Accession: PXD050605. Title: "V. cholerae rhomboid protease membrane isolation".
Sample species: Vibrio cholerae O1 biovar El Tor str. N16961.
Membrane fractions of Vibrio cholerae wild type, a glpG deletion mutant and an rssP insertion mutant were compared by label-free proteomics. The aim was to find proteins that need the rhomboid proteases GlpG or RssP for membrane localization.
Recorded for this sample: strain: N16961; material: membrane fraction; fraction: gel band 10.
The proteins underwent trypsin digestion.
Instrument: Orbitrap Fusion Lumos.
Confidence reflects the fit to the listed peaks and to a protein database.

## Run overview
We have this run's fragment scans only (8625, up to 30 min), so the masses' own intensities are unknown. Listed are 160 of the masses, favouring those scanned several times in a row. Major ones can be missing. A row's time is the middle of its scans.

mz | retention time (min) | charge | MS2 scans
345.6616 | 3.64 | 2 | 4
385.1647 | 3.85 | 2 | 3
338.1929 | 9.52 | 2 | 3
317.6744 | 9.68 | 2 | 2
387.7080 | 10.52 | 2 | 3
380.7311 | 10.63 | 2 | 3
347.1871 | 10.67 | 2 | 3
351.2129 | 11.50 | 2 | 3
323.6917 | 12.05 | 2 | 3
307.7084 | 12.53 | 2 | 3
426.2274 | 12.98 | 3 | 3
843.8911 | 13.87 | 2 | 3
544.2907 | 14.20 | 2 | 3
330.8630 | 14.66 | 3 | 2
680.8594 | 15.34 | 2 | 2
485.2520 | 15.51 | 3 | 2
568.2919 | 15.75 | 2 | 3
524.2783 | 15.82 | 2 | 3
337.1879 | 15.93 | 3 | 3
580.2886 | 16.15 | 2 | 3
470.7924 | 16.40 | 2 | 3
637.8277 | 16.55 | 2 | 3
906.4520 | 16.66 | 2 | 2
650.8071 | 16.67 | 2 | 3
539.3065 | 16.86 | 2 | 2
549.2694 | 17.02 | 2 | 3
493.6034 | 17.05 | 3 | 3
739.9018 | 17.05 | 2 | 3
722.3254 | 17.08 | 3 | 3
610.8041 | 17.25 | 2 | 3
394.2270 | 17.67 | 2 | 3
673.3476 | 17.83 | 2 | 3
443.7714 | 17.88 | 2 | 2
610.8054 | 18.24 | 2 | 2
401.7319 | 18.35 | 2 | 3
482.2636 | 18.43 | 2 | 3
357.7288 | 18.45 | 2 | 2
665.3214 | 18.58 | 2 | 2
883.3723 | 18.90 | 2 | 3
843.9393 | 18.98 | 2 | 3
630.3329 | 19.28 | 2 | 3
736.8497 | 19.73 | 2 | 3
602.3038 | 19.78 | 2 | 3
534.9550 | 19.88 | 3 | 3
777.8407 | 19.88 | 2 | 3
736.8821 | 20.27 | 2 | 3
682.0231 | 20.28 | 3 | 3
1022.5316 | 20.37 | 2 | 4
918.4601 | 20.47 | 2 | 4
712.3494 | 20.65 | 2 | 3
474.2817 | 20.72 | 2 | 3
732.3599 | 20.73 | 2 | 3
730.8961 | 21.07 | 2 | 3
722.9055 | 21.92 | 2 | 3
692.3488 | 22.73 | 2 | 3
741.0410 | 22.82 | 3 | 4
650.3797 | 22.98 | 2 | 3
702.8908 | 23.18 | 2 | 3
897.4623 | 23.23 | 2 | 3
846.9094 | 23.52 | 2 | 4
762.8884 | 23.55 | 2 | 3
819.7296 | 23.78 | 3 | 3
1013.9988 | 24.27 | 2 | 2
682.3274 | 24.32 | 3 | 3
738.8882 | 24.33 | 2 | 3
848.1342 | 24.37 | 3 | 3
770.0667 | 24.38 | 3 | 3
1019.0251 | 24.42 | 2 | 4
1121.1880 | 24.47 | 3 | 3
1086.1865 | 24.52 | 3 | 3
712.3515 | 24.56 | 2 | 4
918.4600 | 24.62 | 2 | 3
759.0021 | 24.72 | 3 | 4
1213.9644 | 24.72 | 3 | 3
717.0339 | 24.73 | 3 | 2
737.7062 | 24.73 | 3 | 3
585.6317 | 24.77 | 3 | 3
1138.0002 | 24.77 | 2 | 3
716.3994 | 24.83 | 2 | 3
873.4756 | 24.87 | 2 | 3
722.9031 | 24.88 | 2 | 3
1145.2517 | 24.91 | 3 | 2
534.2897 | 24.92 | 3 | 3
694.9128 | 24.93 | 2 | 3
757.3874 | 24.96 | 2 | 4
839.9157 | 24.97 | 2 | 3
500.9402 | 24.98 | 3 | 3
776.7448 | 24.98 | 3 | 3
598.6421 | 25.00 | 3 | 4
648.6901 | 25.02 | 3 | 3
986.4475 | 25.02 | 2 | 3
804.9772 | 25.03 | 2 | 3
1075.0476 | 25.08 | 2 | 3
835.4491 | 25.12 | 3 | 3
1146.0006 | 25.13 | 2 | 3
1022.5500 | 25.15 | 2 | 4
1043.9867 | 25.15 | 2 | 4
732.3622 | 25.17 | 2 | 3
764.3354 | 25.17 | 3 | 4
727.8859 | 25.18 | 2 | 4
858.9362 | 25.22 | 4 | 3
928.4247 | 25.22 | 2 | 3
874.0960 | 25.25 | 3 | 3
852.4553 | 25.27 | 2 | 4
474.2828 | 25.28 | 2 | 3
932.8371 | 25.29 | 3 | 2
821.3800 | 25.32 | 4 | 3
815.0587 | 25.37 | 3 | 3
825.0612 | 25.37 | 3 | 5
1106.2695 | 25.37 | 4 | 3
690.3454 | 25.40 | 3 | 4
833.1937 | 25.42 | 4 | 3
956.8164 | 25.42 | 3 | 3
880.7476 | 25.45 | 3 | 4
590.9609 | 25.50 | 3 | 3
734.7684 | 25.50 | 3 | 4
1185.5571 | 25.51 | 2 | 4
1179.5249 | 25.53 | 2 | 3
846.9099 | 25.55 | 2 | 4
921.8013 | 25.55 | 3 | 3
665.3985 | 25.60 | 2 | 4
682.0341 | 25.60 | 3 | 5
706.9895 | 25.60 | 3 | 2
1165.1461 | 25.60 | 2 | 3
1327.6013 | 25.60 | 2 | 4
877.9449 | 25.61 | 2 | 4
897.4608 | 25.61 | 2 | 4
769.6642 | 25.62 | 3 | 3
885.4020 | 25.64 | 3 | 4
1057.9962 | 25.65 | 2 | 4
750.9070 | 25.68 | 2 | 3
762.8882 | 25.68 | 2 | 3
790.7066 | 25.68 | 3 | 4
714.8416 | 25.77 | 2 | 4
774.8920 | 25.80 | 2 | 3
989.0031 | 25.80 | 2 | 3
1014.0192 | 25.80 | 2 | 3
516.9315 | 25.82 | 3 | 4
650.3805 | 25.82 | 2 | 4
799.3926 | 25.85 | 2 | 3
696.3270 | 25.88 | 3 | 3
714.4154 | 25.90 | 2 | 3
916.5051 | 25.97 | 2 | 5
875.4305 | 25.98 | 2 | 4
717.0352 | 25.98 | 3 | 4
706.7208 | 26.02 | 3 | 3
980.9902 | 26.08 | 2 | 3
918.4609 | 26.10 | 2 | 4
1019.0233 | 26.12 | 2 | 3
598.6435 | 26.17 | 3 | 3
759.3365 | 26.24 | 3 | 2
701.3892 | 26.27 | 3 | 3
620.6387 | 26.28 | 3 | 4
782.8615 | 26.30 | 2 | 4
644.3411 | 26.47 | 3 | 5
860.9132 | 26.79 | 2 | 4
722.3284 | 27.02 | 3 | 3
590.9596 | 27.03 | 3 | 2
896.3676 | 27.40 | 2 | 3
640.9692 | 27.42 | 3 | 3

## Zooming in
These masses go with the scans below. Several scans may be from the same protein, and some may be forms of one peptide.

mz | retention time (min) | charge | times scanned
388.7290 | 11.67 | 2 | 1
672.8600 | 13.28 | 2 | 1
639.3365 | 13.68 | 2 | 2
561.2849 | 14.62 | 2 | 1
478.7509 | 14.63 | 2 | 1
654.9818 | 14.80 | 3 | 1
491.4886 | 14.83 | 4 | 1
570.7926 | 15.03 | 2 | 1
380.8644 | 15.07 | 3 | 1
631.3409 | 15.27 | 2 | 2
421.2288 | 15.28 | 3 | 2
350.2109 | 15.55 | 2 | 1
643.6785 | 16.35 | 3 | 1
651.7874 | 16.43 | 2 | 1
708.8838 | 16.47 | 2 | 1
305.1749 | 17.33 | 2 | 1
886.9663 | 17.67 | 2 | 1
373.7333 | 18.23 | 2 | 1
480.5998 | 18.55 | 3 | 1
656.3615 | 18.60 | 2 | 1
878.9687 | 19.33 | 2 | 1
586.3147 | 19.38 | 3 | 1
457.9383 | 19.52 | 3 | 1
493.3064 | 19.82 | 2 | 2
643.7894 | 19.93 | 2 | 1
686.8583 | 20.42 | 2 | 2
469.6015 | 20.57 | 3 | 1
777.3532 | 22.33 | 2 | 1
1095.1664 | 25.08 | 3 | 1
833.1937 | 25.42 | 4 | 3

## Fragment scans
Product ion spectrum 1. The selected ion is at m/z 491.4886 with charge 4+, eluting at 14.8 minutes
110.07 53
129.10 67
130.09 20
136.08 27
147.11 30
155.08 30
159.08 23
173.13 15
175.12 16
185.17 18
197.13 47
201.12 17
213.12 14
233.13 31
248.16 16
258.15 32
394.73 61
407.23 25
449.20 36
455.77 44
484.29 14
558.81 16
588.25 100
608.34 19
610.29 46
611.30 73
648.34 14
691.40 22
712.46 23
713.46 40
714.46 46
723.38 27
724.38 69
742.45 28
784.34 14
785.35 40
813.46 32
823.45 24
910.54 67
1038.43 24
Putative peptide: HNDRYPNYDPSKDLTK
Estimated confidence: high, 90%
Protein: Uncharacterized protein (VC_A0966, Q9KKY4)
Explained peaks: 110.07 (H immonium) | 129.10 (y(1)-H2O) | 130.09 (y(1)-NH3) | 136.08 (Y immonium) | 147.11 (y(1)) | 248.16 (y(2)) | 394.73 (y(7)++) | 449.20 (b(7)++) | 588.25 (b(9)++) | 691.40 (y(6))

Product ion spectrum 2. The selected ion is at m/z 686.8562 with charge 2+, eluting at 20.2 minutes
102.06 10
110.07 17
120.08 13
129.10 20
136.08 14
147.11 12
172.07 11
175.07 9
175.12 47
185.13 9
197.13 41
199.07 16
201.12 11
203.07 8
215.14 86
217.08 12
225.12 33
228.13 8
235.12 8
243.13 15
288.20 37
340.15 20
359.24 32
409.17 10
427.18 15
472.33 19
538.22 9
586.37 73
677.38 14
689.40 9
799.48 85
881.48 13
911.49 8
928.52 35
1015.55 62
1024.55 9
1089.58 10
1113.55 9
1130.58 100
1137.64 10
Putative peptide: ELDSENVNLALR
Estimated confidence: very high, 99%
Protein: Cyclic GMP-AMP synthase (dncV, Q9KVG7)
Explained peaks: 102.06 (a(1)) | 175.07 (internal DS-CO) | 175.12 (y(1)) | 185.13 (internal LA) | 199.07 (internal SE-H2O) | 203.07 (internal DS) | 215.14 (a(2)) | 217.08 (internal SE) | 225.12 (b(2)-H2O) | 228.13 (internal NL) | 243.13 (b(2)) | 288.20 (y(2)) | 340.15 (b(3)-H2O) | 359.24 (y(3)) | 427.18 (b(4)-H2O) | 472.33 (y(4)) | 586.37 (y(5)) | 799.48 (y(7)) | 911.49 (y(8)-NH3) | 928.52 (y(8)) | 1015.55 (y(9)) | 1113.55 (y(10)-NH3) | 1130.58 (y(10))

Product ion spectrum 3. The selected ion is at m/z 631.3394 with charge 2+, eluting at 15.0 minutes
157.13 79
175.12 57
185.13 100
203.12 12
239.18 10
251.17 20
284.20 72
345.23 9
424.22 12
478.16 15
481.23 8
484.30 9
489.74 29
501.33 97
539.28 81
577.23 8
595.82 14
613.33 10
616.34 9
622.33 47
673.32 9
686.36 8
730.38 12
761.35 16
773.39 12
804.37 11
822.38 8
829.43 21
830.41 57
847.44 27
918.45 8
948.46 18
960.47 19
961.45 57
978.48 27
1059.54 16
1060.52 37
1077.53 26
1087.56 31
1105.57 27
Putative peptide: AIVMGSSDGLRR
Estimated confidence: very high, 99%
Protein: ATP synthase subunit beta (atpD, Q9KNH5)
Explained peaks: 157.13 (a(2)) | 175.12 (y(1)) | 185.13 (b(2)) | 284.20 (b(3)) | 424.22 (y(8)++) | 481.23 (y(9)-NH3++) | 484.30 (y(4)-NH3) | 489.74 (y(9)++) | 501.33 (y(4)) | 539.28 (y(10)++) | 595.82 (y(11)++) | 622.33 (precursor-H2O++) | 686.36 (y(6)-NH3) | 761.35 (b(8)) | 773.39 (y(7)-NH3) | 829.43 (y(8)-H2O) | 830.41 (y(8)-NH3) | 847.44 (y(8)) | 960.47 (y(9)-H2O) | 961.45 (y(9)-NH3) | 978.48 (y(9)) | 1059.54 (y(10)-H2O) | 1060.52 (y(10)-NH3) | 1087.56 (b(11))

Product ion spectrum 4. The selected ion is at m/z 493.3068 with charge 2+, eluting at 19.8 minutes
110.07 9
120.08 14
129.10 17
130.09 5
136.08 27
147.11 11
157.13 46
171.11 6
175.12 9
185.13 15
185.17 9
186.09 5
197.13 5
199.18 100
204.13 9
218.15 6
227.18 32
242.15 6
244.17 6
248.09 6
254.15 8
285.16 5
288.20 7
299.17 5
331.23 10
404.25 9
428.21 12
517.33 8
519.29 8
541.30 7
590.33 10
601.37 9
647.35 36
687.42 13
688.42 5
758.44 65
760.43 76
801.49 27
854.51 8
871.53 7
Putative peptide: AINGLLTVGK
Estimated confidence: very high, 99%
Protein: Flagellum-specific ATP synthase (VC_2130, Q9KQ71)
Explained peaks: 129.10 (y(1)-H2O) | 130.09 (y(1)-NH3) | 147.11 (y(1)) | 157.13 (a(2)) | 185.13 (b(2)) | 204.13 (y(2)) | 285.16 (internal ING) | 299.17 (b(3)) | 404.25 (y(4)) | 517.33 (y(5)) | 801.49 (y(8))
Probably mixed in: LILGASLSGR [z=2] - 175.12 (y(1)) | 227.18 (b(2)) | 519.29 (y(5)) | 590.33 (y(6)) | 647.35 (y(7)) | 760.43 (y(8))

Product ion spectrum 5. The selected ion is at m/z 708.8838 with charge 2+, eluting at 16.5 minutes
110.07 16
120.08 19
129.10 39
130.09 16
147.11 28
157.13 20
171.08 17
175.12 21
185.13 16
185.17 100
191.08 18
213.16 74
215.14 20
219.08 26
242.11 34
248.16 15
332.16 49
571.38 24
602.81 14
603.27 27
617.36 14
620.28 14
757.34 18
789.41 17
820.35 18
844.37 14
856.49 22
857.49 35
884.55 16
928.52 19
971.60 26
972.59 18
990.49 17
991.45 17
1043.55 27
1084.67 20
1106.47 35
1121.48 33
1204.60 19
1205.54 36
Putative peptide: LVLTDEEKN(deam)NLK
Estimated confidence: low, 60%
Alternative assignments: LVLTDEEKNN(deam)LK (very low, 5%); another sequence or form (very low, 35%)
Too few site-determining ions to place the modification firmly.
Protein: Cyclic GMP-AMP synthase (dncV, Q9KVG7), if the peptide is right
Explained peaks for the leading candidate: 129.10 (y(1)-H2O) | 130.09 (y(1)-NH3) | 147.11 (y(1)) | 185.17 (a(2)) | 213.16 (b(2)) | 602.81 (y(10)++) | 617.36 (y(5)) | 990.49 (y(8)) | 1204.60 (y(10))

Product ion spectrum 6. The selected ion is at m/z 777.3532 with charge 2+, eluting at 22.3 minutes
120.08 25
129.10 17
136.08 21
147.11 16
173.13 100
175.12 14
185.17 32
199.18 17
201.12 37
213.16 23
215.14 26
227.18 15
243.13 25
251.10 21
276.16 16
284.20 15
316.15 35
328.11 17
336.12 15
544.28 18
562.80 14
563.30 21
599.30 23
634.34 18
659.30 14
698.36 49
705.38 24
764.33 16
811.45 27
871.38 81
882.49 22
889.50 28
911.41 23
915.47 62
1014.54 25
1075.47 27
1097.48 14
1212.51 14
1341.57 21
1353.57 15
Putative peptide: IVEDWFNDSC(cam)IR
Estimated confidence: very high, 99%
Protein: Cyclic GMP-AMP synthase (dncV, Q9KVG7)
Explained peaks: 120.08 (F immonium) | 175.12 (y(1)) | 185.17 (a(2)) | 213.16 (b(2)) | 764.33 (y(6)) | 911.41 (y(7)) | 1097.48 (y(8)) | 1212.51 (y(9)) | 1341.57 (y(10))
Probably mixed in: HVYAQVIAANGSEVIAAASTVEK [z=3] - 147.11 (y(1)) | 276.16 (y(2)) | 563.30 (y(5)) | 599.30 (b(5)) | 634.34 (y(6)) | 698.36 (b(6)) | 705.38 (y(7)) | 811.45 (b(7)) | 882.49 (b(8)) | 889.50 (y(9))

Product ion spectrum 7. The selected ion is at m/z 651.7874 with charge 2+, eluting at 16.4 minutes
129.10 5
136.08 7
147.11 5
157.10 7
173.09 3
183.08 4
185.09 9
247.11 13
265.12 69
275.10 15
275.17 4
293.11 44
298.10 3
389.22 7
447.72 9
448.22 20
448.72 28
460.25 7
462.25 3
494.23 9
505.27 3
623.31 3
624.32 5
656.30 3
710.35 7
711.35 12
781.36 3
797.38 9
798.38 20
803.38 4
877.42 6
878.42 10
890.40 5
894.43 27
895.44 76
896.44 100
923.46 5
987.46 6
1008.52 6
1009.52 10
Putative peptide: EADPSFM(ox)QYAK
Estimated confidence: high, 90%
Protein: Uncharacterized protein (VC_A0966, Q9KKY4)
Explained peaks: 129.10 (y(1)-H2O) | 136.08 (Y immonium) | 147.11 (y(1)) | 173.09 (a(2)) | 183.08 (b(2)-H2O) | 298.10 (b(3)-H2O) | 494.23 (y(8)++) | 656.30 (y(5)) | 803.38 (y(6)) | 890.40 (y(7)) | 923.46 (y(8)-CH4SO) | 987.46 (y(8))
Probably mixed in: EYLPSSYANGAK [z=2] - 275.17 (y(3)) | 293.11 (b(2)) | 460.25 (y(5)) | 623.31 (y(6)) | 710.35 (y(7)) | 797.38 (y(8)) | 894.43 (y(9))

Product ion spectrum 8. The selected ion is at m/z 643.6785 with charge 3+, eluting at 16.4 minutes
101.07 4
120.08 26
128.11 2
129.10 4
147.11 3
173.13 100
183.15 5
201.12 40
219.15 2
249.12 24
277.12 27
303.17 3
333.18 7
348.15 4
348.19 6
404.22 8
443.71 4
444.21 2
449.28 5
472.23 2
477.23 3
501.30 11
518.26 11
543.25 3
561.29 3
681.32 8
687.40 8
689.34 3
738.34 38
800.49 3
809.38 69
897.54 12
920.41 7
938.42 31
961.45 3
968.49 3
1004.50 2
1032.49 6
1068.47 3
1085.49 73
Putative peptide: RGM(ox)TVQNTGAPISVPVGTK
Estimated confidence: high, 90%
Protein: ATP synthase subunit beta (atpD, Q9KNH5)
Explained peaks: 101.07 (Q immonium) | 129.10 (y(1)-H2O) | 147.11 (y(1)) | 443.71 (b(8)-H2O++) | 444.21 (b(4)-H2O) | 449.28 (y(9)++) | 472.23 (b(9)-H2O++) | 501.30 (y(5)) | 561.29 (b(5)) | 687.40 (y(7)) | 689.34 (b(6)) | 800.49 (y(8)) | 897.54 (y(9)) | 961.45 (b(9)) | 968.49 (b(10)-CH4SO) | 1004.50 (a(10)) | 1032.49 (b(10))
Probably mixed in: TVFEAGYNAGEK [z=2] - 201.12 (b(2)) | 333.18 (y(3)) | 348.19 (b(3)) | 404.22 (y(4)) | 477.23 (b(4)) | 518.26 (y(5)) | 681.32 (y(6)) | 738.34 (y(7)) | 809.38 (y(8)) | 938.42 (y(9)) | 1085.49 (y(10))

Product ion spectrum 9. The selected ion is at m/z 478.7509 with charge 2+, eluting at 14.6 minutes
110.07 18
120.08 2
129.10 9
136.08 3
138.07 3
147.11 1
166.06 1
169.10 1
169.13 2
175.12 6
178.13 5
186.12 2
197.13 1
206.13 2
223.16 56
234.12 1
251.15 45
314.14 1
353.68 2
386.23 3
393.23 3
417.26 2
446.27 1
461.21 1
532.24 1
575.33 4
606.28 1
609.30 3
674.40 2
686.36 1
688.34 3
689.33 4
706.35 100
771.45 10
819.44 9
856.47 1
Putative peptide: HLPSEFAR
Estimated confidence: very high, 99%
Protein: Cyclic GMP-AMP synthase (dncV, Q9KVG7)
Explained peaks: 110.07 (H immonium) | 120.08 (F immonium) | 175.12 (y(1)) | 223.16 (a(2)) | 251.15 (b(2)) | 314.14 (internal PSE) | 353.68 (y(6)++) | 393.23 (y(3)) | 532.24 (internal PSEFA) | 609.30 (y(5)) | 688.34 (y(6)-H2O) | 689.33 (y(6)-NH3) | 706.35 (y(6)) | 819.44 (y(7))

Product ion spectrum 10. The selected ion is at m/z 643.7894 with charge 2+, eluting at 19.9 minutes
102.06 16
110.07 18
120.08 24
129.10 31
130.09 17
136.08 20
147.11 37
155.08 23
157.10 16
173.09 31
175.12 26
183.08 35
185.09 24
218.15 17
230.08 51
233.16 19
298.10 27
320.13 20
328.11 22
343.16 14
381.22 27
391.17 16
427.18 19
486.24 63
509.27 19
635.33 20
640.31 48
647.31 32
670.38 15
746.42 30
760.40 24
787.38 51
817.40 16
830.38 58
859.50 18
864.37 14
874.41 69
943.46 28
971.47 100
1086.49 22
Relative to scan 7, this peptide measures about 16.00 Da lighter. Recurring here: that scan's y(1). Moved by the same mass, divided by the ion's charge: that scan's y(5) to 640.31, y(6) to 787.38, y(7) to 874.41, y(8) to 971.47, y(8)++ to 486.24.
Putative peptide: EADPSFMQYAK
Estimated confidence: very high, 99%
Protein: Uncharacterized protein (VC_A0966, Q9KKY4)
Explained peaks: 102.06 (a(1)) | 120.08 (F immonium) | 129.10 (y(1)-H2O) | 130.09 (y(1)-NH3) | 136.08 (Y immonium) | 147.11 (y(1)) | 157.10 (internal PS-CO) | 173.09 (a(2)) | 183.08 (b(2)-H2O) | 185.09 (internal PS) | 218.15 (y(2)) | 298.10 (b(3)-H2O) | 381.22 (y(3)) | 486.24 (y(8)++) | 509.27 (y(4)) | 640.31 (y(5)) | 787.38 (y(6)) | 874.41 (y(7)) | 971.47 (y(8)) | 1086.49 (y(9))

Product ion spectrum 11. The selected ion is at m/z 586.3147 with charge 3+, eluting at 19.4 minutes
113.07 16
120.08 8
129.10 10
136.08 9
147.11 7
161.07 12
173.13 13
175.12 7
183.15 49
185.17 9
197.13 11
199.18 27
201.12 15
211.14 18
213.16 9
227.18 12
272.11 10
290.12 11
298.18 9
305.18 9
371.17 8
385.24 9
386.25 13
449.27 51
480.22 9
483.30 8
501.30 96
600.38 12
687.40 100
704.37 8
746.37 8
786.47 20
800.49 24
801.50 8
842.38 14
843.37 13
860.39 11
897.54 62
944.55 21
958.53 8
Against scan 8, the neutral mass is about 172.09 Da lighter. Recurring here: that scan's y(1), y(5), y(7), y(8), y(9) and y(9)++. Moved by the same mass: that scan's b(10) to 860.39 (b(9) here).
Putative peptide: GMTVQNTGAPISVPVGTK
Estimated confidence: high, 90%
Protein: ATP synthase subunit beta (atpD, Q9KNH5)
Explained peaks: 129.10 (y(1)-H2O) | 147.11 (y(1)) | 161.07 (a(2)) | 173.13 (internal TV-CO) | 183.15 (internal PI-CO) | 197.13 (internal VP) | 201.12 (internal TV) | 211.14 (internal PI) | 272.11 (b(3)-H2O) | 290.12 (b(3)) | 298.18 (internal PIS) | 305.18 (y(3)) | 371.17 (b(4)-H2O) | 449.27 (y(9)++) | 483.30 (y(5)-H2O) | 501.30 (y(5)) | 600.38 (y(6)) | 687.40 (y(7)) | 800.49 (y(8)) | 842.38 (b(9)-H2O) | 843.37 (b(9)-NH3) | 860.39 (b(9)) | 897.54 (y(9))

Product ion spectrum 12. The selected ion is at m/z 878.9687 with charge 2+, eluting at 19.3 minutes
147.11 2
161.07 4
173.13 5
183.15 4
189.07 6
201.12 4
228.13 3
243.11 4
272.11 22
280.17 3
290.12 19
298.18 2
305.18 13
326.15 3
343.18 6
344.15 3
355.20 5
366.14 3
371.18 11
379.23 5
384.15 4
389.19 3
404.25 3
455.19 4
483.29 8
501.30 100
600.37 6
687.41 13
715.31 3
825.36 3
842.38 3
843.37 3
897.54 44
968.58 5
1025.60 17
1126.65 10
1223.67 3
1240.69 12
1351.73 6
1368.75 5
The same neutral mass as scan 11, in a different charge state and at about the same time. The peaks in common include that scan's b(3), y(1), y(3), y(5), y(6), y(7) and y(9).
Putative peptide: GMTVQNTGAPISVPVGTK
Estimated confidence: very high, 99%
Protein: ATP synthase subunit beta (atpD, Q9KNH5)
Explained peaks: 147.11 (y(1)) | 161.07 (a(2)) | 173.13 (internal TV-CO) | 189.07 (b(2)) | 201.12 (internal TV) | 228.13 (internal VQ) | 243.11 (internal QN) | 272.11 (b(3)-H2O) | 280.17 (internal PIS-H2O) | 290.12 (b(3)) | 298.18 (internal PIS) | 305.18 (y(3)) | 355.20 (internal PVGT) | 371.18 (b(4)-H2O) | 389.19 (b(4)) | 404.25 (y(4)) | 483.29 (y(5)-H2O) | 501.30 (y(5)) | 600.37 (y(6)) | 687.41 (y(7)) | 715.31 (b(7)-NH3) | 842.38 (b(9)-H2O) | 843.37 (b(9)-NH3) | 897.54 (y(9)) | 968.58 (y(10)) | 1025.60 (y(11)) | 1126.65 (y(12)) | 1223.67 (y(13)-NH3) | 1240.69 (y(13)) | 1351.73 (y(14)-NH3) | 1368.75 (y(14))

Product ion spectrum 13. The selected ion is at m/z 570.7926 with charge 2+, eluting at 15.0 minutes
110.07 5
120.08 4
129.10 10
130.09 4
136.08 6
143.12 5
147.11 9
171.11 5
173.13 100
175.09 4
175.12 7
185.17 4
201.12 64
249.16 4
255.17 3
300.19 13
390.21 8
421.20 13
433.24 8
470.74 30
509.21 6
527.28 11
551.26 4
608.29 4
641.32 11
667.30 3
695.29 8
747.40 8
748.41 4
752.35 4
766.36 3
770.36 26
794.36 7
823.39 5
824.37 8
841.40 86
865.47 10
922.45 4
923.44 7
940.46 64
Putative peptide: SLVAENHGWK
Estimated confidence: very high, 99%
Protein: Cyclic GMP-AMP synthase (dncV, Q9KVG7)
Explained peaks: 110.07 (H immonium) | 129.10 (y(1)-H2O) | 130.09 (y(1)-NH3) | 143.12 (internal VA-CO) | 147.11 (y(1)) | 171.11 (internal VA) | 173.13 (a(2)) | 201.12 (b(2)) | 300.19 (b(3)) | 390.21 (y(3)) | 421.20 (y(7)++) | 470.74 (y(8)++) | 527.28 (y(4)) | 641.32 (y(5)) | 752.35 (y(6)-H2O) | 770.36 (y(6)) | 824.37 (y(7)-NH3) | 841.40 (y(7)) | 922.45 (y(8)-H2O) | 923.44 (y(8)-NH3) | 940.46 (y(8))

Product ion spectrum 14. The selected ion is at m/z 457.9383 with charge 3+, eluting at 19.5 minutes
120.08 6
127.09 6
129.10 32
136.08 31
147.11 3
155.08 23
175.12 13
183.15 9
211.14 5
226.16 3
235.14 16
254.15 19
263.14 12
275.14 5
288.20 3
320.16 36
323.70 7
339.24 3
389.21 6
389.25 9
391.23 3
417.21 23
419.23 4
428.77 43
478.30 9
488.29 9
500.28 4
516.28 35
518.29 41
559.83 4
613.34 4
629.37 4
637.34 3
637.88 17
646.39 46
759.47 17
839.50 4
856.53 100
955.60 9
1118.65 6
Putative peptide: PGVYVPLKETLR
Estimated confidence: very high, 99%
Protein: ATP synthase subunit beta (atpD, Q9KNH5)
Explained peaks: 127.09 (a(2)) | 136.08 (Y immonium) | 155.08 (b(2)) | 175.12 (y(1)) | 183.15 (internal PL-CO) | 211.14 (internal PL) | 226.16 (a(3)) | 235.14 (internal VY-CO) | 254.15 (b(3)) | 263.14 (internal VY) | 288.20 (y(2)) | 320.16 (internal GVY) | 323.70 (y(5)++) | 339.24 (internal PLK) | 389.25 (y(3)) | 417.21 (b(4)) | 419.23 (internal GVYV) | 428.77 (y(7)++) | 478.30 (y(8)++) | 488.29 (a(5)) | 500.28 (y(4)-H2O) | 516.28 (b(5)) | 518.29 (y(4)) | 559.83 (y(9)++) | 613.34 (b(6)) | 629.37 (y(5)-NH3) | 637.88 (y(11)++) | 646.39 (y(5)) | 759.47 (y(6)) | 839.50 (y(7)-NH3) | 856.53 (y(7)) | 955.60 (y(8)) | 1118.65 (y(9))

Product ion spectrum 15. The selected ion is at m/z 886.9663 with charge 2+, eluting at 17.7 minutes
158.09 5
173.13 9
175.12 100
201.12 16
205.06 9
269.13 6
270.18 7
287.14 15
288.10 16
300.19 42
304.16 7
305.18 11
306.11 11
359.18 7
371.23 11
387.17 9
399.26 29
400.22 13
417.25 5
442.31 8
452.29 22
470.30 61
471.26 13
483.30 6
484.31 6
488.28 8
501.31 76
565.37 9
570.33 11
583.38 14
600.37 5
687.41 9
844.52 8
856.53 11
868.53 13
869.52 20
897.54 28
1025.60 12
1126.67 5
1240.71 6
Against scan 12, this peptide measures about 16.00 Da heavier. Shared peaks include that scan's y(3), y(5), y(6), y(7), y(9), y(11) and y(13). Shifted by that mass: that scan's b(2) to 205.06, b(3) to 306.11.
Putative peptide: GM(ox)TVQNTGAPISVPVGTK
Estimated confidence: very high, 99%
Protein: ATP synthase subunit beta (atpD, Q9KNH5)
Explained peaks: 205.06 (b(2)) | 288.10 (b(3)-H2O) | 300.19 (internal ISV) | 305.18 (y(3)) | 306.11 (b(3)) | 387.17 (b(4)-H2O) | 483.30 (y(5)-H2O) | 501.31 (y(5)) | 600.37 (y(6)) | 687.41 (y(7)) | 897.54 (y(9)) | 1025.60 (y(11)) | 1240.71 (y(13))

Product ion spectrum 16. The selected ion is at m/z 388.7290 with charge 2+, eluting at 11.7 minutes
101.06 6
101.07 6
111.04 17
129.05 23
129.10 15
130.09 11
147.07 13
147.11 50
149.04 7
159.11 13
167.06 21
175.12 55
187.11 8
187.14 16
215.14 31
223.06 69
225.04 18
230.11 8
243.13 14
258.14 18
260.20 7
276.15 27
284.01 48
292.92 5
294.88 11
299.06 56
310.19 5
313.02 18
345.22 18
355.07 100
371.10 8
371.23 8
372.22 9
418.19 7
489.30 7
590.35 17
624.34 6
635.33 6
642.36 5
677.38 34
Putative peptide: VSTTQIK
Estimated confidence: very high, 99%
Protein: Cyclic GMP-AMP synthase (dncV, Q9KVG7)
Explained peaks: 101.07 (Q immonium) | 129.10 (y(1)-H2O) | 130.09 (y(1)-NH3) | 147.11 (y(1)) | 159.11 (a(2)) | 187.11 (b(2)) | 260.20 (y(2)) | 371.23 (y(3)-NH3) | 489.30 (y(4)) | 590.35 (y(5)) | 677.38 (y(6))

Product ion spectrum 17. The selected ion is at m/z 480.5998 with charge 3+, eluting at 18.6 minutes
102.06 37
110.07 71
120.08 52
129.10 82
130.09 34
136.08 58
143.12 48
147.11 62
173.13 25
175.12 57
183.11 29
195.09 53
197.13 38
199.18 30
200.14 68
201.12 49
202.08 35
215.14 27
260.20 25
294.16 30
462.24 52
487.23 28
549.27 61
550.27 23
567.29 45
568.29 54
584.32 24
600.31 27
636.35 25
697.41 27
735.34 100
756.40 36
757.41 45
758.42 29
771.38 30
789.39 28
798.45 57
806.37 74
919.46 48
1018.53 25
Putative peptide: SNVDLLTLQTHAK
Estimated confidence: high, 90%
Protein: Glycerol-3-phosphate acyltransferase (plsB, Q9KVP8)
Explained peaks: 110.07 (H immonium) | 129.10 (y(1)-H2O) | 130.09 (y(1)-NH3) | 147.11 (y(1)) | 200.14 (y(2)-H2O) | 201.12 (y(2)-NH3) | 202.08 (b(2)) | 567.29 (y(5)-NH3) | 584.32 (y(5)) | 697.41 (y(6)) | 798.45 (y(7))

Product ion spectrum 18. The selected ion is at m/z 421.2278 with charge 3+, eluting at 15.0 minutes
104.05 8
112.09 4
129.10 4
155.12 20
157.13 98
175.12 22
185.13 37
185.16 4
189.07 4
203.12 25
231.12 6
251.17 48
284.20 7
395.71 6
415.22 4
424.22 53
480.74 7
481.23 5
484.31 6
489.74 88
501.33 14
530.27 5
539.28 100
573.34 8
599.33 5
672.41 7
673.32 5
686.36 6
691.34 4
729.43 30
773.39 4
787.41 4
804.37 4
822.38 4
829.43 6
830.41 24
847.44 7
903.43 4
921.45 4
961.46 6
Same neutral mass as scan 3, at another charge and at about the same time. Shared peaks include that scan's b(2), b(3), y(1), y(4), y(8), y(8)++, y(9)++ and y(10)++.
Putative peptide: AIVMGSSDGLRR
Estimated confidence: very high, 99%
Protein: ATP synthase subunit beta (atpD, Q9KNH5)
Explained peaks: 104.05 (M immonium) | 112.09 (R-NH3 immonium) | 157.13 (a(2)) | 175.12 (y(1)) | 185.13 (b(2)) | 189.07 (internal MG) | 203.12 (internal VM-CO) | 231.12 (internal VM) | 251.17 (y(4)++) | 284.20 (b(3)) | 395.71 (y(7)++) | 424.22 (y(8)++) | 480.74 (y(9)-H2O++) | 481.23 (y(9)-NH3++) | 489.74 (y(9)++) | 501.33 (y(4)) | 530.27 (y(10)-H2O++) | 539.28 (y(10)++) | 599.33 (y(5)-NH3) | 686.36 (y(6)-NH3) | 773.39 (y(7)-NH3) | 829.43 (y(8)-H2O) | 830.41 (y(8)-NH3) | 847.44 (y(8)) | 961.46 (y(9)-NH3)

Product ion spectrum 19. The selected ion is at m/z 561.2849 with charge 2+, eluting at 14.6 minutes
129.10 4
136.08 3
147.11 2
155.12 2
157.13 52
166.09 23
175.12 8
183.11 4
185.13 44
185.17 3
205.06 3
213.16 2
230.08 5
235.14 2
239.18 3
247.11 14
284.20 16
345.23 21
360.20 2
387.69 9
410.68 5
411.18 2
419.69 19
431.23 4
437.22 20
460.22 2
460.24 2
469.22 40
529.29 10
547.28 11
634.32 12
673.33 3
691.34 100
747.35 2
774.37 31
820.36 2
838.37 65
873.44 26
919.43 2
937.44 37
Relative to scan 18, the neutral mass is about 140.11 Da lighter. Recurring here: scan 18's b(2), b(3) and y(1). Moved by the same mass, divided by the ion's charge: that scan's y(9)++ to 419.69 (y(8)++ here), y(10)++ to 469.22 (y(9)++ here).
Putative peptide: AIVM(ox)GSSDGLR
Estimated confidence: very high, 99%
Protein: ATP synthase subunit beta (atpD, Q9KNH5)
Explained peaks: 157.13 (a(2)) | 175.12 (y(1)) | 185.13 (b(2)) | 185.17 (internal IV-CO) | 205.06 (internal M(ox)G) | 213.16 (internal IV) | 247.11 (internal VM(ox)) | 284.20 (b(3)) | 345.23 (y(3)) | 360.20 (internal IVM(ox)) | 387.69 (y(8)-CH4SO++) | 410.68 (y(8)-H2O++) | 411.18 (y(8)-NH3++) | 419.69 (y(8)++) | 431.23 (b(4)) | 437.22 (y(9)-CH4SO++) | 460.22 (y(9)-H2O++) | 469.22 (y(9)++) | 529.29 (precursor-CH4SO++) | 547.28 (y(5)) | 634.32 (y(6)) | 673.33 (y(7)-H2O) | 691.34 (y(7)) | 774.37 (y(8)-CH4SO) | 820.36 (y(8)-H2O) | 838.37 (y(8)) | 873.44 (y(9)-CH4SO) | 919.43 (y(9)-H2O) | 937.44 (y(9))

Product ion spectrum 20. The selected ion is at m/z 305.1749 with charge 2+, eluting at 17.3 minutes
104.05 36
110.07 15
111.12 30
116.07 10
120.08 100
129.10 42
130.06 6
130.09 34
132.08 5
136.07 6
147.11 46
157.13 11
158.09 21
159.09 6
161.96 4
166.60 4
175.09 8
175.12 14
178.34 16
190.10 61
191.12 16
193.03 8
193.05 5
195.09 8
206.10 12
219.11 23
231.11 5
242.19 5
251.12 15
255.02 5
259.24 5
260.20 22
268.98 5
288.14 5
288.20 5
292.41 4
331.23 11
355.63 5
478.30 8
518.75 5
Putative peptide: no reliable match

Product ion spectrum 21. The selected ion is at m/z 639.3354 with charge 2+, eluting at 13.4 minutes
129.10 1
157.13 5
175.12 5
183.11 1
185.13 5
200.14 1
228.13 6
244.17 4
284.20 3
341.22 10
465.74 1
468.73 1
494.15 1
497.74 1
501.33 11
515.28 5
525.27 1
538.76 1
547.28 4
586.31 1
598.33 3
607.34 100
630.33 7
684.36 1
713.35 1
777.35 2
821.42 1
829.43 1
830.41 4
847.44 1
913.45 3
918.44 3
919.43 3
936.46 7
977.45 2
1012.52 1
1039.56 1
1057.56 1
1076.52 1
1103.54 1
Relative to scan 3, this peptide measures about 15.99 Da heavier. Shared peaks include scan 3's b(2), b(3), y(1), y(4) and y(8). Shifted by that mass, divided by the ion's charge: scan 3's b(8) to 777.35, b(11) to 1103.54, y(9)++ to 497.74, y(10)++ to 547.28.
Putative peptide: AIVM(ox)GSSDGLRR
Estimated confidence: high, 90%
Protein: ATP synthase subunit beta (atpD, Q9KNH5)
Explained peaks: 157.13 (a(2)) | 175.12 (y(1)) | 185.13 (b(2)) | 284.20 (b(3)) | 465.74 (y(9)-CH4SO++) | 497.74 (y(9)++) | 501.33 (y(4)) | 515.28 (y(10)-CH4SO++) | 547.28 (y(10)++) | 607.34 (precursor-CH4SO++) | 630.33 (precursor-H2O++) | 713.35 (b(8)-CH4SO) | 777.35 (b(8)) | 829.43 (y(8)-H2O) | 830.41 (y(8)-NH3) | 847.44 (y(8)) | 977.45 (y(9)-NH3) | 1039.56 (b(11)-CH4SO) | 1076.52 (y(10)-NH3) | 1103.54 (b(11))
Probably mixed in: LNIDHNAGTPPK [z=2] - 228.13 (b(2)) | 244.17 (y(2)) | 341.22 (b(3)) | 684.36 (y(7)) | 821.42 (y(8)) | 936.46 (b(9))

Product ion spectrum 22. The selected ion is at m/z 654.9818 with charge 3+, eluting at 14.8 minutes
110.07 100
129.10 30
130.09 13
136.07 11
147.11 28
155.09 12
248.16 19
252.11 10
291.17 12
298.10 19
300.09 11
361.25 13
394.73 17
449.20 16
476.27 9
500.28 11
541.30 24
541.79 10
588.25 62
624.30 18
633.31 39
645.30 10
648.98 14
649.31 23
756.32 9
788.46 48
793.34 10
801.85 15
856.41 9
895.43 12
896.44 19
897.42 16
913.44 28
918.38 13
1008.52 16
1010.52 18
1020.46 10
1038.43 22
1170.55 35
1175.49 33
The same neutral mass as scan 1, in a different charge state and at about the same time. Recurring here: that scan's b(7)++, b(9)++, y(1), y(2) and y(7)++.
Putative peptide: HNDRYPNYDPSKDLTK
Estimated confidence: very high, 99%
Protein: Uncharacterized protein (VC_A0966, Q9KKY4)
Explained peaks: 110.07 (H immonium) | 129.10 (y(1)-H2O) | 130.09 (y(1)-NH3) | 136.07 (Y immonium) | 147.11 (y(1)) | 248.16 (y(2)) | 252.11 (b(2)) | 361.25 (y(3)) | 394.73 (y(7)++) | 449.20 (b(7)++) | 476.27 (y(4)) | 541.30 (internal PSKDL) | 588.25 (b(9)++) | 648.98 (precursor-H2O+++) | 649.31 (precursor-NH3+++) | 788.46 (y(7)) | 793.34 (b(13)-NH3++) | 801.85 (b(13)++) | 856.41 (y(14)++) | 913.44 (y(15)++) | 1175.49 (b(9))

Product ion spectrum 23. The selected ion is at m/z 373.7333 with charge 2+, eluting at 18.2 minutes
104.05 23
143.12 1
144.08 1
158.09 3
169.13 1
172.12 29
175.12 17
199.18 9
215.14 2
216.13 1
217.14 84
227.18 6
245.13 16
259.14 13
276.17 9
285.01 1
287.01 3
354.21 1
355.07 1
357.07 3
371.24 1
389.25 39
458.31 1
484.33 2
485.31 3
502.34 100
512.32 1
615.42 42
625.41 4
Putative peptide: unknown

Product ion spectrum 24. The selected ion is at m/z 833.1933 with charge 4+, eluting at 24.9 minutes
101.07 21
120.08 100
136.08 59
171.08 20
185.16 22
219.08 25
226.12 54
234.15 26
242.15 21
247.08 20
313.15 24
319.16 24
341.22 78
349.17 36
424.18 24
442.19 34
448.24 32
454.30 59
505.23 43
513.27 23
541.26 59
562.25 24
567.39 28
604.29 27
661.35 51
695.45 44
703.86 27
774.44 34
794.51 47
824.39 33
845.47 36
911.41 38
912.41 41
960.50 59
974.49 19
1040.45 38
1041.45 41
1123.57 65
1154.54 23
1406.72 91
Putative peptide: IVQIIGAVVDVEFPQSEVPSVYDALNVVDSK
Estimated confidence: high, 90%
Protein: ATP synthase subunit beta (atpD, Q9KNH5)
Explained peaks: 101.07 (Q immonium) | 120.08 (F immonium) | 136.08 (Y immonium) | 185.16 (a(2)) | 226.12 (internal PQ) | 234.15 (y(2)) | 242.15 (internal QI) | 313.15 (internal PQS) | 341.22 (b(3)) | 349.17 (y(3)) | 448.24 (y(4)) | 454.30 (b(4)) | 541.26 (internal PQSEV) | 562.25 (internal PSVYD) | 567.39 (b(5)) | 661.35 (y(6)) | 695.45 (b(7)) | 703.86 (y(13)++) | 774.44 (y(7)) | 794.51 (b(8)) | 845.47 (y(8)) | 960.50 (y(9)) | 1123.57 (y(10)) | 1406.72 (y(13))
Probably mixed in: DMFDNVNVFMQIESGYVGEDGK [z=3] - 247.08 (b(2)) | 319.16 (y(3)) | 505.23 (y(5)) | 604.29 (y(6)) | 911.41 (y(9)) | 1040.45 (y(10))

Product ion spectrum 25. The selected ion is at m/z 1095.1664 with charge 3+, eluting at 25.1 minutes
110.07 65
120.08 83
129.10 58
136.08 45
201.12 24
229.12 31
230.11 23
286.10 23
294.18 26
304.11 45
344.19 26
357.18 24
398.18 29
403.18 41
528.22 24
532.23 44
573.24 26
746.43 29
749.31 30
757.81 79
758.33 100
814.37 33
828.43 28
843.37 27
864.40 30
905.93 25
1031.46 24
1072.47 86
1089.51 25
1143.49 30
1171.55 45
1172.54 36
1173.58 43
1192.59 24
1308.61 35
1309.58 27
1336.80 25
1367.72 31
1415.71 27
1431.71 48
Putative peptide: not identified

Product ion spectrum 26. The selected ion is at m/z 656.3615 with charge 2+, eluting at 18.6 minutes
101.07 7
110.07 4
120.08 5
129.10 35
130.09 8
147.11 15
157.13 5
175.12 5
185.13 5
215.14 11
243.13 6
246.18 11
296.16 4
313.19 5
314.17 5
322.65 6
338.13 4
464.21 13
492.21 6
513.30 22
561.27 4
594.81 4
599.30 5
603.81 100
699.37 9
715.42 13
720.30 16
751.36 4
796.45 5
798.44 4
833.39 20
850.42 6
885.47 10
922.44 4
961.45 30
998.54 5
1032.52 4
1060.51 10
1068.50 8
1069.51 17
Putative peptide: EIALSVGEPPATK
Estimated confidence: very high, 99%
Protein: Flagellum-specific ATP synthase (VC_2130, Q9KQ71)
Explained peaks: 129.10 (y(1)-H2O) | 130.09 (y(1)-NH3) | 147.11 (y(1)) | 215.14 (a(2)) | 243.13 (b(2)) | 296.16 (b(3)-H2O) | 314.17 (b(3)) | 513.30 (y(5)) | 699.37 (y(7)) | 798.44 (y(8)) | 885.47 (y(9))

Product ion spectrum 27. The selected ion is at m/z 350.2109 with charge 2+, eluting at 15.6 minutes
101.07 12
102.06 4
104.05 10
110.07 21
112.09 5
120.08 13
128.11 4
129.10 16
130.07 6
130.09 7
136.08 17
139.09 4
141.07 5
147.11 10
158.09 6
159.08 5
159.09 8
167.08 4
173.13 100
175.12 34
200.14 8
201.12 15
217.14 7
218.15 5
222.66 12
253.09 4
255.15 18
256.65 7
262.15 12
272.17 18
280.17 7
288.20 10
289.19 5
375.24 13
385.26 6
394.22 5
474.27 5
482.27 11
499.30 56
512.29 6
Putative peptide: unassigned

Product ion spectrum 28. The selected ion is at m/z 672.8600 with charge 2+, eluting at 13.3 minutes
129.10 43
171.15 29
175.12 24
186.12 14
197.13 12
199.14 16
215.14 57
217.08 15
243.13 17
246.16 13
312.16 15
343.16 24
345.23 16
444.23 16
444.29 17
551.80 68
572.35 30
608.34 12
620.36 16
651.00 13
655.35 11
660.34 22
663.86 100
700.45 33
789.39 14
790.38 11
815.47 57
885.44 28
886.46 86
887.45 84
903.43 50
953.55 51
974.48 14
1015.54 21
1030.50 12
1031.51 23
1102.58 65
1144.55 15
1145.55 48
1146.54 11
Putative peptide: ELSEADKQVVAR
Estimated confidence: very high, 99%
Protein: ATP synthase subunit beta (atpD, Q9KNH5)
Explained peaks: 171.15 (internal VV-CO) | 175.12 (y(1)) | 199.14 (internal VV) | 215.14 (a(2)) | 217.08 (internal SE) | 243.13 (b(2)) | 246.16 (y(2)) | 312.16 (b(3)-H2O) | 345.23 (y(3)) | 444.29 (y(4)) | 551.80 (y(10)++) | 572.35 (y(5)) | 608.34 (y(11)++) | 663.86 (precursor-H2O++) | 700.45 (y(6)) | 815.47 (y(7)) | 1015.54 (y(9)) | 1102.58 (y(10))

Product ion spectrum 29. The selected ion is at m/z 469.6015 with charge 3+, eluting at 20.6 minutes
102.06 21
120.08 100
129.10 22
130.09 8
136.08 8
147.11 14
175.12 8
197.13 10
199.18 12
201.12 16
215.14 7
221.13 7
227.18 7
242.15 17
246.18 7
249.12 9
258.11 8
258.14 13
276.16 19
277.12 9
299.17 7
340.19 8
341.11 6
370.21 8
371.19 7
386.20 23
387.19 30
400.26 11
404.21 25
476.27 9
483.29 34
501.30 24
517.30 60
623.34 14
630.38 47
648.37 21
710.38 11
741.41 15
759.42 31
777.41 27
Putative peptide: KSALTFEIIQEK
Estimated confidence: very high, 99%
Protein: Cyclic GMP-AMP synthase (dncV, Q9KVG7)
Explained peaks: 102.06 (E immonium) | 120.08 (F immonium) | 129.10 (y(1)-H2O) | 130.09 (y(1)-NH3) | 147.11 (y(1)) | 197.13 (internal LT-H2O) | 199.18 (internal II-CO) | 215.14 (internal LT) | 221.13 (internal TF-CO) | 227.18 (internal II) | 242.15 (b(5)-H2O++) | 249.12 (internal TF) | 258.11 (internal QE) | 258.14 (y(2)-H2O) | 276.16 (y(2)) | 277.12 (internal FE) | 386.20 (y(3)-H2O) | 387.19 (y(3)-NH3) | 400.26 (b(4)) | 404.21 (y(3)) | 483.29 (b(5)-H2O) | 501.30 (b(5)) | 517.30 (y(4)) | 630.38 (y(5)) | 648.37 (b(6)) | 741.41 (y(6)-H2O) | 759.42 (y(6)) | 777.41 (b(7))

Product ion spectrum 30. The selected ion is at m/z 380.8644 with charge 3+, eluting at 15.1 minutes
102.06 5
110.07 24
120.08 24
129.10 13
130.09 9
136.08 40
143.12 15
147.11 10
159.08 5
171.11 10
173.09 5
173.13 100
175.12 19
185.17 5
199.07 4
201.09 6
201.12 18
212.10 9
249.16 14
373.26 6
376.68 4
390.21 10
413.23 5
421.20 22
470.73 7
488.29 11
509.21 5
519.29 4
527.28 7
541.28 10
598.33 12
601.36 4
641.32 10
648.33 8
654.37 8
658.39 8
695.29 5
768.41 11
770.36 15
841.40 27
The same neutral mass as scan 13, at another charge and at about the same time. The peaks in common include that scan's y(1), y(3), y(4), y(5), y(6), y(7), y(7)++ and y(8)++.
Putative peptide: SLVAENHGWK
Estimated confidence: very high, 99%
Protein: Cyclic GMP-AMP synthase (dncV, Q9KVG7)
Explained peaks: 102.06 (E immonium) | 110.07 (H immonium) | 129.10 (y(1)-H2O) | 130.09 (y(1)-NH3) | 143.12 (internal VA-CO) | 147.11 (y(1)) | 171.11 (internal VA) | 173.09 (internal AE-CO) | 173.13 (a(2)) | 201.09 (internal AE) | 201.12 (b(2)) | 376.68 (y(6)-H2O++) | 390.21 (y(3)) | 421.20 (y(7)++) | 470.73 (y(8)++) | 527.28 (y(4)) | 641.32 (y(5)) | 770.36 (y(6)) | 841.40 (y(7))

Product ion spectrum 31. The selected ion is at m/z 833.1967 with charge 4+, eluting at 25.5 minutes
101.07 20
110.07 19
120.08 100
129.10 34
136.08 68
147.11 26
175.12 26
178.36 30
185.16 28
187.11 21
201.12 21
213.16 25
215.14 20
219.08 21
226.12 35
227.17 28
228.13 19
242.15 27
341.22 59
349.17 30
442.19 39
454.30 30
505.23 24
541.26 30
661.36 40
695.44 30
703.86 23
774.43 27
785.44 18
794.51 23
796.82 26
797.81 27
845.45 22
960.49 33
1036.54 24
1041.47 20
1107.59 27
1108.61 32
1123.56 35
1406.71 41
Same precursor as scan 24. Shared peaks include scan 24's b(8), y(3), y(6), y(7), y(9), y(10), y(13) and y(13)++.
Putative peptide: IVQIIGAVVDVEFPQSEVPSVYDALNVVDSK
Estimated confidence: high, 90%
Protein: ATP synthase subunit beta (atpD, Q9KNH5)
Explained peaks: 101.07 (Q immonium) | 120.08 (F immonium) | 129.10 (y(1)-H2O) | 136.08 (Y immonium) | 147.11 (y(1)) | 185.16 (a(2)) | 187.11 (internal SV) | 213.16 (b(2)) | 226.12 (internal PQ) | 227.17 (internal II) | 228.13 (internal VQ) | 242.15 (internal QI) | 341.22 (b(3)) | 349.17 (y(3)) | 442.19 (internal PQSE) | 454.30 (b(4)) | 541.26 (internal PQSEV) | 661.36 (y(6)) | 695.44 (b(7)) | 703.86 (y(13)++) | 774.43 (y(7)) | 794.51 (b(8)) | 960.49 (y(9)) | 1123.56 (y(10)) | 1406.71 (y(13))

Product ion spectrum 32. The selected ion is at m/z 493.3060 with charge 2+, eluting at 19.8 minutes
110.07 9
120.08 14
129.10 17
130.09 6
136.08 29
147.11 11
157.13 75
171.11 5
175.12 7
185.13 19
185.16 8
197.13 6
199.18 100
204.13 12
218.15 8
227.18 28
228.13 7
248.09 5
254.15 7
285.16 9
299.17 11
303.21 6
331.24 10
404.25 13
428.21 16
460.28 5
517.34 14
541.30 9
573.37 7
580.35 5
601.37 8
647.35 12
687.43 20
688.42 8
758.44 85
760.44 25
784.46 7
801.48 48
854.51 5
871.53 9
Same precursor as scan 4 and at about the same time. Shared peaks include that scan's b(2), b(3), y(1), y(2), y(4), y(5) and y(8).
Putative peptide: AINGLLTVGK
Estimated confidence: very high, 99%
Protein: Flagellum-specific ATP synthase (VC_2130, Q9KQ71)
Explained peaks: 129.10 (y(1)-H2O) | 130.09 (y(1)-NH3) | 147.11 (y(1)) | 157.13 (a(2)) | 185.13 (b(2)) | 204.13 (y(2)) | 285.16 (internal ING) | 299.17 (b(3)) | 303.21 (y(3)) | 404.25 (y(4)) | 517.34 (y(5)) | 784.46 (y(8)-NH3) | 801.48 (y(8))

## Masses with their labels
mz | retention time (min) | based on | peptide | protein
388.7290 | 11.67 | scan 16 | VSTTQIK | dncV
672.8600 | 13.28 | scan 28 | ELSEADKQVVAR | atpD
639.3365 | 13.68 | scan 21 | AIVM(ox)GSSDGLRR | atpD
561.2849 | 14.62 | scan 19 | AIVM(ox)GSSDGLR | atpD
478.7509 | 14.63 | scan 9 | HLPSEFAR | dncV
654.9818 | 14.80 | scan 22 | HNDRYPNYDPSKDLTK | Uncharacterized protein (Q9KKY4)
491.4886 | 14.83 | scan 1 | HNDRYPNYDPSKDLTK | Uncharacterized protein (Q9KKY4)
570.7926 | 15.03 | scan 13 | SLVAENHGWK | dncV
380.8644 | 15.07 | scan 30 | SLVAENHGWK | dncV
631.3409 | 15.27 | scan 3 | AIVMGSSDGLRR | atpD
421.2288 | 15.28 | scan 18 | AIVMGSSDGLRR | atpD
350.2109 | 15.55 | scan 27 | not assigned | -
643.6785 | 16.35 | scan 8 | RGM(ox)TVQNTGAPISVPVGTK | atpD
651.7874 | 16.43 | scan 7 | EADPSFM(ox)QYAK | Uncharacterized protein (Q9KKY4)
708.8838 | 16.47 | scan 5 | LVLTDEEKN(deam)NLK (uncertain) | dncV, if the peptide is right
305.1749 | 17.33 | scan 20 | not assigned | -
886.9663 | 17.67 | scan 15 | GM(ox)TVQNTGAPISVPVGTK | atpD
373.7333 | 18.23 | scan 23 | not assigned | -
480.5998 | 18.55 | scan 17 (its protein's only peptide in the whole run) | SNVDLLTLQTHAK | plsB (rests on one peptide)
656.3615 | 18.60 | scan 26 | EIALSVGEPPATK | Flagellum-specific ATP synthase (Q9KQ71)
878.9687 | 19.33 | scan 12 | GMTVQNTGAPISVPVGTK | atpD
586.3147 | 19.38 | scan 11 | GMTVQNTGAPISVPVGTK | atpD
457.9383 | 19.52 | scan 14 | PGVYVPLKETLR | atpD
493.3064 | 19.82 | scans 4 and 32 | AINGLLTVGK | Flagellum-specific ATP synthase (Q9KQ71)
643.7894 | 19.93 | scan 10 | EADPSFMQYAK | Uncharacterized protein (Q9KKY4)
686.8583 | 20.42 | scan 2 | ELDSENVNLALR | dncV
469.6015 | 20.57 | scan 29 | KSALTFEIIQEK | dncV
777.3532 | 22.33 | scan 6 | IVEDWFNDSC(cam)IR | dncV
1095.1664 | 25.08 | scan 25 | not assigned | -
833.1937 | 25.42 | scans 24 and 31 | IVQIIGAVVDVEFPQSEVPSVYDALNVVDSK | atpD

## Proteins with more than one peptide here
- Scans 1, 7, 10 and 22: 2 peptides of Uncharacterized protein (VC_A0966, Q9KKY4). These scans cover residues 12-27 and 49-59 of its 98 residues.
- Scans 2, 6, 9, 13, 16, 29 and 30: 6 peptides of Cyclic GMP-AMP synthase (dncV, Q9KVG7). These scans cover residues 59-77, 164-173, 239-250, 263-274 and 332-339 of its 436 residues. Scan 5 may belong here too.
- Scans 3, 8, 11, 12, 14, 15, 18, 19, 21, 24, 28 and 31: 7 peptides of ATP synthase subunit beta (atpD, Q9KNH5). These scans cover residues 6-36, 54-83, 389-400 and 422-433 of its 467 residues.
- Scans 4, 26 and 32: 2 peptides of Flagellum-specific ATP synthase (VC_2130, Q9KQ71). These scans cover residues 149-158 and 267-279 of its 439 residues.